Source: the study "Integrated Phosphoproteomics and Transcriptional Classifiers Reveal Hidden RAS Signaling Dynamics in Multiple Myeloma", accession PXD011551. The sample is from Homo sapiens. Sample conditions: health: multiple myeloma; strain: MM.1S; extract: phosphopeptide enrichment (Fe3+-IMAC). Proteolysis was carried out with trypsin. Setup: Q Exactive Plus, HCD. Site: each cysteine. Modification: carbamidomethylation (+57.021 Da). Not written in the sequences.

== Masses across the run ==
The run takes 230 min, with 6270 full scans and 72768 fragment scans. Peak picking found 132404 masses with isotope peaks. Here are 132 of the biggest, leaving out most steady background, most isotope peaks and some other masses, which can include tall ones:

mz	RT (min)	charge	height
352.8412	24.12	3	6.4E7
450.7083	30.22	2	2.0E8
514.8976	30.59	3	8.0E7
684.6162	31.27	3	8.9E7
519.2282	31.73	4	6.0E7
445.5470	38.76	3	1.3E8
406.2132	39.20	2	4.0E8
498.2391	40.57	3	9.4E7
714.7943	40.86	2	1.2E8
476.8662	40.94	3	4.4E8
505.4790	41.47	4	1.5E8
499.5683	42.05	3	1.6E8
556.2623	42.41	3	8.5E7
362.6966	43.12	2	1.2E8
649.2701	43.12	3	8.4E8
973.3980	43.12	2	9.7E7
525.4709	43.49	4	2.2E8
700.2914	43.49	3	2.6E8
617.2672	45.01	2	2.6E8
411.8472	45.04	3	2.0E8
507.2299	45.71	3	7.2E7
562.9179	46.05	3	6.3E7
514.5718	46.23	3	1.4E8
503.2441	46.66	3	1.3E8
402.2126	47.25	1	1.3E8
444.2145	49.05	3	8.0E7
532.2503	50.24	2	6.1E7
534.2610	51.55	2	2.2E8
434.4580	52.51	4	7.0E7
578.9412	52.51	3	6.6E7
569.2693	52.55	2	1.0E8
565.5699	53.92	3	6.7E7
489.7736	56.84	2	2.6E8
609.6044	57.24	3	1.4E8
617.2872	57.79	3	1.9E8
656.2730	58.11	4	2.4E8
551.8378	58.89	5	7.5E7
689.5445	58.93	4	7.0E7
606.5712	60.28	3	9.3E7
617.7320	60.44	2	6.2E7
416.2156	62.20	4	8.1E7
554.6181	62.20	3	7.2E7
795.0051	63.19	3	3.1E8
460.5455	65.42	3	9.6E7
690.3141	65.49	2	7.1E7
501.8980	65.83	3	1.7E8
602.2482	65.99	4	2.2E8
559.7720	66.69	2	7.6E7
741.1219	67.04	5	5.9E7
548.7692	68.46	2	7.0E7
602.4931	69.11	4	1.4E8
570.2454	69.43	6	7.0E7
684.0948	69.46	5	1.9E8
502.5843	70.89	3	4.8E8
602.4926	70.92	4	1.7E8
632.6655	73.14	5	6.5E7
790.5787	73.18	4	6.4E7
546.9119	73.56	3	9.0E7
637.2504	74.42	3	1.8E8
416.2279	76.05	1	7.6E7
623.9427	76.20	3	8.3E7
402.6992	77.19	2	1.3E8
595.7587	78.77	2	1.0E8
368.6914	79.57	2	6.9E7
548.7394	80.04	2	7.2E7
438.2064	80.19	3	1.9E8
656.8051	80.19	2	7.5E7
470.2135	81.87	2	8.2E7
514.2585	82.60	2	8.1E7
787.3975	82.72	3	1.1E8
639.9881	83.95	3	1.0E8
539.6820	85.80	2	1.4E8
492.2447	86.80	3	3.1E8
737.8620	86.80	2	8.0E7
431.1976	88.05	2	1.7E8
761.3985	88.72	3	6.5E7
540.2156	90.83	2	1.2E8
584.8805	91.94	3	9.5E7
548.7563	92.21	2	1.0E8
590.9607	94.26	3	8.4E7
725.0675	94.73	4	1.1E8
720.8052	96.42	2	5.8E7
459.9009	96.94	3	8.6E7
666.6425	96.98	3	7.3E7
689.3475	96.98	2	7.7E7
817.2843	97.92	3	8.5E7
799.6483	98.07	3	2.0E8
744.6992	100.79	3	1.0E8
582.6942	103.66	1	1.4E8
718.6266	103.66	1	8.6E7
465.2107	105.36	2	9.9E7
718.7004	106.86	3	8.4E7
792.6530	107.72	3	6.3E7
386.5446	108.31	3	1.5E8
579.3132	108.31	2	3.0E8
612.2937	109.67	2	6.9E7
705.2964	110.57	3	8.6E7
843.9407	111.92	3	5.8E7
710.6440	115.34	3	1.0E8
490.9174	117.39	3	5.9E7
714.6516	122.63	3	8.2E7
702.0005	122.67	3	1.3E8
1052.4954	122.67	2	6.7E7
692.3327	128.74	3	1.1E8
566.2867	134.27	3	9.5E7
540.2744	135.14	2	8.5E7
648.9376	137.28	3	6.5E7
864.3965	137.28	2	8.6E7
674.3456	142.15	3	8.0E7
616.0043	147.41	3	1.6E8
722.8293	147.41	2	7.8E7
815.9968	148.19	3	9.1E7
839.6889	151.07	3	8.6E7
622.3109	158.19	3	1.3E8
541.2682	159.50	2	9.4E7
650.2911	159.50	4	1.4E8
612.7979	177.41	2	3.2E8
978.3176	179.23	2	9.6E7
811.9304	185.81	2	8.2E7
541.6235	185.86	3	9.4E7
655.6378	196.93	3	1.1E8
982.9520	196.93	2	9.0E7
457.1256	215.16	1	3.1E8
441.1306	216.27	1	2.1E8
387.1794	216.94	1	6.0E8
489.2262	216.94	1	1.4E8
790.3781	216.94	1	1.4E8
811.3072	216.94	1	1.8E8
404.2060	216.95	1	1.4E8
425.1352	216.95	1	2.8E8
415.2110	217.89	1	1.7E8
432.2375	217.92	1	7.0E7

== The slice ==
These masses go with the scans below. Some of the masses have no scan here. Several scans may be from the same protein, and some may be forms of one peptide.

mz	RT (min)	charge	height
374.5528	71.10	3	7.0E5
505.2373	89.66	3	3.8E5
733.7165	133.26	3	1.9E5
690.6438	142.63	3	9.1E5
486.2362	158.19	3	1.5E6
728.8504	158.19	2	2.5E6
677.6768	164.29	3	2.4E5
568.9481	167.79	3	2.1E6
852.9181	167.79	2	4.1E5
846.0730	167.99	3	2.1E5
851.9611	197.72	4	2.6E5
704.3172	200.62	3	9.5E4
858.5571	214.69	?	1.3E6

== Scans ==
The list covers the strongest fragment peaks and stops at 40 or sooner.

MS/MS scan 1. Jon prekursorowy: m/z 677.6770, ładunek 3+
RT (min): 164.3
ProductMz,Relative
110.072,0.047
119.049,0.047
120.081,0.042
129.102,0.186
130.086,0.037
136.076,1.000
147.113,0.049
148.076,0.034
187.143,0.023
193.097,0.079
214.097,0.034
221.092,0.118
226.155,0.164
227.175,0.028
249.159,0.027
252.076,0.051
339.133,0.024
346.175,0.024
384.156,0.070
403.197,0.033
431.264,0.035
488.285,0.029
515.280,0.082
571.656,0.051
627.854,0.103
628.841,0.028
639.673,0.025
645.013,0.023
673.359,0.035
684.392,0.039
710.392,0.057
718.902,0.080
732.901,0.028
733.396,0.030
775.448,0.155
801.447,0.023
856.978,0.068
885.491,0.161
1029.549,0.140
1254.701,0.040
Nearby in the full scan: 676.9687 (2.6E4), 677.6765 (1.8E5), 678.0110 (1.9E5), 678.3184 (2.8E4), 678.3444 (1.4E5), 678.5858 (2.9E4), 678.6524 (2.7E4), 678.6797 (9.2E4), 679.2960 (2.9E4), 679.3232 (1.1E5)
Peptide: YGYLS(+79.97)LPKPMKNNANLK, 99%
Source protein: Alpha-catulin (CTNNAL1, Q9UBT7)
Labelled peaks: 147.113 -> y1+, 673.359 -> y6+, 801.447 -> y7+, 1029.549 -> y9+, 515.280 -> y9++, 1254.701 -> y11+, 627.854 -> y11++, 684.392 -> y12++, 221.092 -> b2+, 384.156 -> b3+, 129.102 -> y1-H2O+, 130.086 -> y1-NH3+, 718.902 -> y13-H3PO4++, 775.448 -> y14-H3PO4++, 856.978 -> y15-H3PO4++, 885.491 -> y16-H3PO4++, 193.097 -> a2+, 645.013 -> prec-H3PO4+++, 226.155 -> PK internal, 136.076 -> immonium Y

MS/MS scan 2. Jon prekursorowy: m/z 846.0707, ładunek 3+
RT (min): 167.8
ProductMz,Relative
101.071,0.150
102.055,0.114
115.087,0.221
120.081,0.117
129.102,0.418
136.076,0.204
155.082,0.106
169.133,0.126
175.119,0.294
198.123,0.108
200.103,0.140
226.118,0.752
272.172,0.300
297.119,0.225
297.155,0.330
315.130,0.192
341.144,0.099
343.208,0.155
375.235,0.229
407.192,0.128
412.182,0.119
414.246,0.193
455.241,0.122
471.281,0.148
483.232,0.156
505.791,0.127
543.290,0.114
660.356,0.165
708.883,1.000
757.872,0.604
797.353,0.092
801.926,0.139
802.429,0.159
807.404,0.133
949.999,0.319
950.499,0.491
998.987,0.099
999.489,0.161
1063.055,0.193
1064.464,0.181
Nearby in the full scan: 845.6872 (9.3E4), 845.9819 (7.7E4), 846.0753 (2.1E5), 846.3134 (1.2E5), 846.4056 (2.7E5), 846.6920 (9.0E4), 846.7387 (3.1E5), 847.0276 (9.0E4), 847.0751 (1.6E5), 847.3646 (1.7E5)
Peptide: QADPQPQAWPPPDS(+79.97)PVRVDTVR, 99%
Source protein: KN motif and ankyrin repeat domain-containing protein 2 (KANK2, Q63ZY3)
Labelled peaks: 175.119 -> y1+, 375.235 -> y3+, 471.281 -> y8++, 757.872 -> y13++, 998.987 -> y17++, 200.103 -> b2+, 315.130 -> b3+, 412.182 -> b4+, 505.791 -> y9-H3PO4++, 660.356 -> y12-H3PO4++, 708.883 -> y13-H3PO4++, 801.926 -> y14-H3PO4++, 949.999 -> y17-H3PO4++, 297.119 -> b3-H2O+, 101.071 -> a1+, 198.123 -> PQ-CO internal, 226.118 -> PQ internal, 297.155 -> PQA internal, 341.144 -> DPQ internal, 407.192 -> PPPD internal, 483.232 -> PQAW internal, 802.429 -> y14-H3PO4++ isotope, 950.499 -> y17-H3PO4++ isotope, 999.489 -> y17++ isotope

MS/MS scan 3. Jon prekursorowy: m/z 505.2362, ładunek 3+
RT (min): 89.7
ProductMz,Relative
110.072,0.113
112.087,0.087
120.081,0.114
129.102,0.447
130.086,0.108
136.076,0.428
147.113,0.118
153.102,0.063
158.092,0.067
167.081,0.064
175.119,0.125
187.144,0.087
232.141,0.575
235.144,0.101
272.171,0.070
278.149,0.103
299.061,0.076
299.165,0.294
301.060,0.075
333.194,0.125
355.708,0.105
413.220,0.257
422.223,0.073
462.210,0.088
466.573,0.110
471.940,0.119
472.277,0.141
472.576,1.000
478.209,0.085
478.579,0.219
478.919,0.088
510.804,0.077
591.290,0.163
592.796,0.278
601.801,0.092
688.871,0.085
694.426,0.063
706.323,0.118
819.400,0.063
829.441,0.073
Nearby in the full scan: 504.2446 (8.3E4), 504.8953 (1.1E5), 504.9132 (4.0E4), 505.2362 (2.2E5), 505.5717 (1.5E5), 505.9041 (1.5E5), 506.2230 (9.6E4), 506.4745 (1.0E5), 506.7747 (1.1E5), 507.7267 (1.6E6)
Peptide: RRS(+79.97)NTLDIMDGR, 50%; else RRSNT(+79.97)LDIMDGR, 45%
Too few site-determining ions to place the modification firmly.
Source protein: Protein furry homolog-like (FRYL, O94915)
Labelled peaks under the best match: 175.119 -> y1+, 232.141 -> y2+, 478.209 -> y4+, 591.290 -> y5+, 706.323 -> y6+, 819.400 -> y7+, 462.210 -> b7++, 158.092 -> y1-NH3+, 299.165 -> b5-H3PO4++, 355.708 -> b6-H3PO4++, 413.220 -> b7-H3PO4++, 592.796 -> b10-H3PO4++, 472.576 -> prec-H3PO4+++, 112.087 -> immonium R-NH3

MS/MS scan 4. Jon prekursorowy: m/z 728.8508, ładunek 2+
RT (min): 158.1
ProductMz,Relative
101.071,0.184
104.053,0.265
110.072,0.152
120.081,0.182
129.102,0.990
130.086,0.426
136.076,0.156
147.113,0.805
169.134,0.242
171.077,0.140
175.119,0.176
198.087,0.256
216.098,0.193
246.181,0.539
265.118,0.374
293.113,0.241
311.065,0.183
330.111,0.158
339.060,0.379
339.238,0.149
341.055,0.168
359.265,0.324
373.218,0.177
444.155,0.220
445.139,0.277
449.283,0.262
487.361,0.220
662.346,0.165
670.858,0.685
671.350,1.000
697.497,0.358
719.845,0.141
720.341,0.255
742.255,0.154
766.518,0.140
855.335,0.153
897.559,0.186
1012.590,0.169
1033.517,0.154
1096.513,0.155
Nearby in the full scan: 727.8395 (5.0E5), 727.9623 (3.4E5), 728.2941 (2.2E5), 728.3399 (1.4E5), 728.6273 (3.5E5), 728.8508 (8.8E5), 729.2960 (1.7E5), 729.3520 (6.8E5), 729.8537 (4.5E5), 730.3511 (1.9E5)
Peptide: QSMDMS(+79.97)PIKIVK, 99%
Source protein: ATP-dependent RNA helicase DHX8 (DHX8, Q14562)
Labelled peaks: 147.113 -> y1+, 246.181 -> y2+, 359.265 -> y3+, 487.361 -> y4+, 697.497 -> y6+, 216.098 -> b2+, 129.102 -> y1-H2O+, 130.086 -> y1-NH3+, 766.518 -> y7-H3PO4+, 897.559 -> y8-H3PO4+, 449.283 -> y8-H3PO4++, 1012.590 -> y9-H3PO4+, 198.087 -> b2-H2O+, 330.111 -> b3-NH3+, 444.155 -> b4-H2O+, 445.139 -> b4-NH3+, 101.071 -> a1+, 719.845 -> prec-H2O++, 720.341 -> prec-NH3++, 339.238 -> PIK internal, 104.053 -> immonium M

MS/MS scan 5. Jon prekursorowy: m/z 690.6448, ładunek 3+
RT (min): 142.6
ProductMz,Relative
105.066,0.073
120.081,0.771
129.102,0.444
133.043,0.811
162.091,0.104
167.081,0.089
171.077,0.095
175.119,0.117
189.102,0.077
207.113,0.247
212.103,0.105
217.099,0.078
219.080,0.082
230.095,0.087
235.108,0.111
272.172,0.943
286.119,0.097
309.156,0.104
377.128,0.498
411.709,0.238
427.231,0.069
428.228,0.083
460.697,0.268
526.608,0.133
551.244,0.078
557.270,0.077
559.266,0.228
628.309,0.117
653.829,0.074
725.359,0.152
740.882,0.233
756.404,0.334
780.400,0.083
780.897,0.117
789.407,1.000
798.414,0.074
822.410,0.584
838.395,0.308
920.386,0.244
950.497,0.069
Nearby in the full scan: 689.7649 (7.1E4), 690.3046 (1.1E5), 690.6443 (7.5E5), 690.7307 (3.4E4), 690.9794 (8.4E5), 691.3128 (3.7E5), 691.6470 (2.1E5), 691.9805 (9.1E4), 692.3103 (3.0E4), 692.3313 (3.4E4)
Peptide: FSCPPNFTAKPPASES(+79.97)PR, 90%; else FSCPPNFTAKPPAS(+79.97)ESPR, 10%
Too few site-determining ions to place the modification firmly.
Source protein: DNA-directed RNA polymerase I subunit RPA34 (POLR1G, O15446)
Labelled peaks under the best match: 175.119 -> y1+, 272.172 -> y2+, 920.386 -> y8+, 460.697 -> y8++, 838.395 -> y15++, 559.266 -> y15+++, 235.108 -> b2+, 557.270 -> y5-H3PO4+, 628.309 -> y6-H3PO4+, 725.359 -> y7-H3PO4+, 822.410 -> y8-H3PO4+, 411.709 -> y8-H3PO4++, 950.497 -> y9-H3PO4+, 740.882 -> y14-H3PO4++, 789.407 -> y15-H3PO4++, 217.099 -> b2-H2O+, 377.128 -> b3-H2O+, 207.113 -> a2+, 212.103 -> PN internal, 309.156 -> PPN internal, 120.081 -> immonium F, 133.043 -> immonium C(cam)

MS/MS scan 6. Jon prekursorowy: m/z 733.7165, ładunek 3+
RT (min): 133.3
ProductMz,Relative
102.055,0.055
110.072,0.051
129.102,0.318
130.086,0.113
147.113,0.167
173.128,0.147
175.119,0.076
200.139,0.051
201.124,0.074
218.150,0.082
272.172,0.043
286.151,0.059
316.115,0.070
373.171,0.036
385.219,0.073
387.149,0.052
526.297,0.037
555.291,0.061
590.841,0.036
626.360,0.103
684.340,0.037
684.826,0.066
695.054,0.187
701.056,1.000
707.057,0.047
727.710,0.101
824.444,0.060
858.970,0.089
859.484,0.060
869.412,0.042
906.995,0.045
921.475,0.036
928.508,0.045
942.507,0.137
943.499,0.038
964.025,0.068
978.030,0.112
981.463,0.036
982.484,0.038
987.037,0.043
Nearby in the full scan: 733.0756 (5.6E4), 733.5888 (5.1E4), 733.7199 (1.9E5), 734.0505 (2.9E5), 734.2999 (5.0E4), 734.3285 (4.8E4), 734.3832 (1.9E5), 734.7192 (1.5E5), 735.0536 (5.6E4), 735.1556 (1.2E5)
Peptide: ERVPS(+79.97)VAEAPQLRPAGTAAAK, 90%
Source protein: KN motif and ankyrin repeat domain-containing protein 2 (KANK2, Q63ZY3)
Labelled peaks: 147.113 -> y1+, 218.150 -> y2+, 590.841 -> y12++, 626.360 -> y13++, 286.151 -> b2+, 385.219 -> b3+, 129.102 -> y1-H2O+, 130.086 -> y1-NH3+, 200.139 -> y2-H2O+, 201.124 -> y2-NH3+, 858.970 -> y18-H3PO4++, 921.475 -> b9-H3PO4+, 906.995 -> b18-H3PO4++, 942.507 -> b19-H3PO4++, 982.484 -> b19-H2O++, 978.030 -> b20-H3PO4++, 102.055 -> a1+, 701.056 -> prec-H3PO4+++, 727.710 -> prec-H2O+++

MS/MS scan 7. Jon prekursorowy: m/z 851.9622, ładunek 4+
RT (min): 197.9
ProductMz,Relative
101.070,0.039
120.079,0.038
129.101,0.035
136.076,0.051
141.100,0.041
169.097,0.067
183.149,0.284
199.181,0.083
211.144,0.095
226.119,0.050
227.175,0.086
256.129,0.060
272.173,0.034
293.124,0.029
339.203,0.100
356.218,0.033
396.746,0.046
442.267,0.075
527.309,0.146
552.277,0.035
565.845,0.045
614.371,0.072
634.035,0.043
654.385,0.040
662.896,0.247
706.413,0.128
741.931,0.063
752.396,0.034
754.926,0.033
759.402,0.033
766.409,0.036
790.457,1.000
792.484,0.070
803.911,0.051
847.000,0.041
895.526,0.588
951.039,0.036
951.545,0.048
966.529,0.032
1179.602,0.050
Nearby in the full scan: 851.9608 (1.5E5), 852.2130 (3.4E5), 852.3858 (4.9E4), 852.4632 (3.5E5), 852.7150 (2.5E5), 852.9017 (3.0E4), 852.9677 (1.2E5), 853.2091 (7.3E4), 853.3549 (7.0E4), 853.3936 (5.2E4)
Peptide: ILEGPQQSLSGS(+79.97)PLQPIPASPPPQIPPGLRPR, 65%; else ILEGPQQSLS(+79.97)GSPLQPIPASPPPQIPPGLRPR, 20%; else other, 15%
Too few site-determining ions to place the modification firmly.
Source protein: DNA-directed RNA polymerase I subunit RPA34 (POLR1G, O15446)
Labelled peaks under the best match: 272.173 -> y2+, 792.484 -> y7+, 396.746 -> y7++, 565.845 -> y10++, 614.371 -> y11++, 662.896 -> y12++, 442.267 -> y12+++, 706.413 -> y13++, 741.931 -> y14++, 790.457 -> y15++, 527.309 -> y15+++, 847.000 -> y16++, 895.526 -> y17++, 227.175 -> b2+, 356.218 -> b3+, 766.409 -> b7+, 966.529 -> b9+, 654.385 -> y12-NH3++, 951.039 -> y18-NH3++, 1179.602 -> b12-H3PO4+, 199.181 -> a2+, 169.097 -> PA internal, 183.149 -> PL-CO internal, 211.144 -> PL internal, 226.119 -> PQ internal, 256.129 -> PAS internal, 339.203 -> PLQ internal, 101.070 -> immonium Q, 951.545 -> y18-NH3++ isotope

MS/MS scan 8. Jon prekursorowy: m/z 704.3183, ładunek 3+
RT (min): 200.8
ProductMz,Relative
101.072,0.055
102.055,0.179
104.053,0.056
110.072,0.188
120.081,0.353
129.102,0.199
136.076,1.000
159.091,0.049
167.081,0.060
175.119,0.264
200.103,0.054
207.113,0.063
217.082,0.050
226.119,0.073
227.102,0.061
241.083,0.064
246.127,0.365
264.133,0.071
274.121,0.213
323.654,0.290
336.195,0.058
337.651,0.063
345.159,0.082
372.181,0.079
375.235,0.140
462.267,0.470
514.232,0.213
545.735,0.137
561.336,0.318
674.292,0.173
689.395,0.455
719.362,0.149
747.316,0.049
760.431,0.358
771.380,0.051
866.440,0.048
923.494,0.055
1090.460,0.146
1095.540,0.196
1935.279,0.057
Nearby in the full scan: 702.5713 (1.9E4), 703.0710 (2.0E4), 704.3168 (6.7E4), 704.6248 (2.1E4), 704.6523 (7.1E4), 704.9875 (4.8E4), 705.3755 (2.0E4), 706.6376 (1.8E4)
Peptide: CIAYS(+79.97)PPFGDYAQVSSLR, 99%
Source protein: Ribonucleoprotein PTB-binding 2 (RAVER2, Q9HCJ3)
Labelled peaks: 175.119 -> y1+, 375.235 -> y3+, 462.267 -> y4+, 561.336 -> y5+, 689.395 -> y6+, 760.431 -> y7+, 923.494 -> y8+, 1095.540 -> y10+, 274.121 -> b2+, 345.159 -> b3+, 336.195 -> y6-H2O++, 674.292 -> b6-H3PO4+, 1090.460 -> b10-H3PO4+, 246.127 -> a2+, 200.103 -> AQ internal, 514.232 -> PPFGD internal, 101.072 -> immonium Q, 120.081 -> immonium F, 136.076 -> immonium Y

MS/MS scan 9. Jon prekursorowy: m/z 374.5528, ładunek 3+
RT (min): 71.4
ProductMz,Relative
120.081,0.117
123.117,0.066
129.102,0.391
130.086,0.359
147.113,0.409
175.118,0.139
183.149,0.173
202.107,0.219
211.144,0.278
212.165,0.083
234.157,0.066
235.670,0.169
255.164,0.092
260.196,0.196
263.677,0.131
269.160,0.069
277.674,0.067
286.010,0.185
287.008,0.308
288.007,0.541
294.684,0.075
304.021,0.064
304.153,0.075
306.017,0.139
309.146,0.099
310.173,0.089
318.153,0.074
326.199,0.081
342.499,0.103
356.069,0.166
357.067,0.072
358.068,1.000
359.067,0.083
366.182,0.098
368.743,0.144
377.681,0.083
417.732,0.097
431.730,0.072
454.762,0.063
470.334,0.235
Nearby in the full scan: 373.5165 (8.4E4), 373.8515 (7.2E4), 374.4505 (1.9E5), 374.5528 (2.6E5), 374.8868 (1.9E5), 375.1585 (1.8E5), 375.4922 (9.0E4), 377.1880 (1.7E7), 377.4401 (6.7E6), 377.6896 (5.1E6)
Peptide: KRSLS(+79.97)PLIK, 70%; else KRS(+79.97)LSPLIK, 30%
Too few site-determining ions to place the modification firmly.
Source protein: HAUS augmin-like complex subunit 6 (HAUS6, Q7Z4H7)
Labelled peaks under the best match: 147.113 -> y1+, 260.196 -> y2+, 470.334 -> y4+, 235.670 -> y4++, 431.730 -> b7++, 129.102 -> y1-H2O+, 130.086 -> y1-NH3+, 234.157 -> b4-H2O++, 277.674 -> b5-H3PO4++, 318.153 -> b5-NH3++, 326.199 -> b6-H3PO4++, 366.182 -> b6-H2O++

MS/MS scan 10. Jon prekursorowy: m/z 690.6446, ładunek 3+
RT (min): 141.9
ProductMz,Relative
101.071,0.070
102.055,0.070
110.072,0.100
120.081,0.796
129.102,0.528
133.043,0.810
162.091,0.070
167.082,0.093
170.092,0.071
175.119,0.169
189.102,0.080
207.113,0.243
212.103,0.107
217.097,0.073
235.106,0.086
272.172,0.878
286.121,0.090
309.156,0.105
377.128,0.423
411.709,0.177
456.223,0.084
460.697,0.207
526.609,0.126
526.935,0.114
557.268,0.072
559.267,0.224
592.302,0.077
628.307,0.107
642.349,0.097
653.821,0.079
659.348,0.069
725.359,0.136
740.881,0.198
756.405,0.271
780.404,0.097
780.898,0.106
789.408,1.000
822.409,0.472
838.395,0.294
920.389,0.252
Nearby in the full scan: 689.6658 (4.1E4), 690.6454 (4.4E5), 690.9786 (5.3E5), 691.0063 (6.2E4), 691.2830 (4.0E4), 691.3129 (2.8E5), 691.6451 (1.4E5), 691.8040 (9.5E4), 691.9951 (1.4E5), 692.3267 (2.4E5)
Same precursor as scan 5. Shared peaks include that scan's b2+, y1+, y2+, y8+, y8++, y15++ and y15+++.
Peptide: FSCPPNFTAKPPASES(+79.97)PR, 90%; else FSCPPNFTAKPPAS(+79.97)ESPR, 10%
Too few site-determining ions to place the modification firmly.
Source protein: DNA-directed RNA polymerase I subunit RPA34 (POLR1G, O15446)
Labelled peaks under the best match: 175.119 -> y1+, 272.172 -> y2+, 920.389 -> y8+, 460.697 -> y8++, 838.395 -> y15++, 559.267 -> y15+++, 235.106 -> b2+, 557.268 -> y5-H3PO4+, 628.307 -> y6-H3PO4+, 725.359 -> y7-H3PO4+, 822.409 -> y8-H3PO4+, 411.709 -> y8-H3PO4++, 740.881 -> y14-H3PO4++, 789.408 -> y15-H3PO4++, 217.097 -> b2-H2O+, 377.128 -> b3-H2O+, 207.113 -> a2+, 212.103 -> PN internal, 309.156 -> PPN internal, 456.223 -> PPNF internal, 659.348 -> PNFTAK internal, 102.055 -> immonium E, 120.081 -> immonium F, 133.043 -> immonium C(cam)

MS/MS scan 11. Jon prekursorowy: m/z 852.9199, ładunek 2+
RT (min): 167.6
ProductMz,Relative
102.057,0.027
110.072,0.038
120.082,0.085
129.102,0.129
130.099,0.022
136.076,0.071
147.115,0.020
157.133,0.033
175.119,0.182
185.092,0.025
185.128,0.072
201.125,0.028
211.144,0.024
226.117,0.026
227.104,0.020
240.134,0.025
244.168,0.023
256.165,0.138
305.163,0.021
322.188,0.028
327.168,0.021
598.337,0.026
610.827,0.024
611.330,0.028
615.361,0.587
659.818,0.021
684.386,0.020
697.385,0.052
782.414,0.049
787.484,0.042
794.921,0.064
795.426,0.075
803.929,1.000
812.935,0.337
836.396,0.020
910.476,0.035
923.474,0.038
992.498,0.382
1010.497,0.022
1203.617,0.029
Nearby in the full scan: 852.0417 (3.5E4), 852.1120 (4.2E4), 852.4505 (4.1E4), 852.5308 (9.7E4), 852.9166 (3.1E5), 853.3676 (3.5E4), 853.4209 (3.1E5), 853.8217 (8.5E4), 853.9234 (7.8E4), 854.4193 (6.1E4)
Peptide: ALAMPGRPES(+79.97)PPVFR, 99%
Source protein: KN motif and ankyrin repeat domain-containing protein 2 (KANK2, Q63ZY3)
Labelled peaks: 175.119 -> y1+, 322.188 -> y2+, 615.361 -> y5+, 659.818 -> y11++, 185.128 -> b2+, 256.165 -> b3+, 697.385 -> b7+, 923.474 -> b9+, 305.163 -> y2-NH3+, 598.337 -> y5-NH3+, 684.386 -> y6-H3PO4+, 910.476 -> y8-H3PO4+, 610.827 -> y11-H3PO4++, 992.498 -> b10-H3PO4+, 157.133 -> a2+, 803.929 -> prec-H3PO4++, 227.104 -> PE internal, 120.082 -> immonium F, 611.330 -> y11-H3PO4++ isotope

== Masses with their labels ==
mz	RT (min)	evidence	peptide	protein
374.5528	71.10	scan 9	KRSLS(+79.97)PLIK (site uncertain)	HAUS6
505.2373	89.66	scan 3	RRS(+79.97)NTLDIMDGR (site uncertain)	FRYL
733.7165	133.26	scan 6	ERVPS(+79.97)VAEAPQLRPAGTAAAK	KANK2
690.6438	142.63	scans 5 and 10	FSCPPNFTAKPPASES(+79.97)PR (site uncertain)	POLR1G
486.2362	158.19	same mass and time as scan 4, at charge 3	QSMDMS(+79.97)PIKIVK	DHX8
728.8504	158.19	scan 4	QSMDMS(+79.97)PIKIVK	DHX8
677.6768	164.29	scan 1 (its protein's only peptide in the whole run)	YGYLS(+79.97)LPKPMKNNANLK	CTNNAL1 (rests on one peptide)
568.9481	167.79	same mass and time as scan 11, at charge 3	ALAMPGRPES(+79.97)PPVFR	KANK2
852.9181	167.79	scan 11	ALAMPGRPES(+79.97)PPVFR	KANK2
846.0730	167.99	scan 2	QADPQPQAWPPPDS(+79.97)PVRVDTVR	KANK2
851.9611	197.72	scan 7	ILEGPQQSLSGS(+79.97)PLQPIPASPPPQIPPGLRPR (site uncertain)	POLR1G
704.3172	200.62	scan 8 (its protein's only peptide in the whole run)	CIAYS(+79.97)PPFGDYAQVSSLR	RAVER2 (rests on one peptide)
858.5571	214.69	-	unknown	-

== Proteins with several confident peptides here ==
- Scans 2, 6 and 11: 3 peptides of KN motif and ankyrin repeat domain-containing protein 2 (KANK2, Q63ZY3). These scans cover residues 310-331, 366-380 and 536-556 of its 851 residues.
- Scans 5, 7 and 10: 2 peptides of DNA-directed RNA polymerase I subunit RPA34 (POLR1G, O15446). These scans cover residues 12-29 and 117-148 of its 510 residues.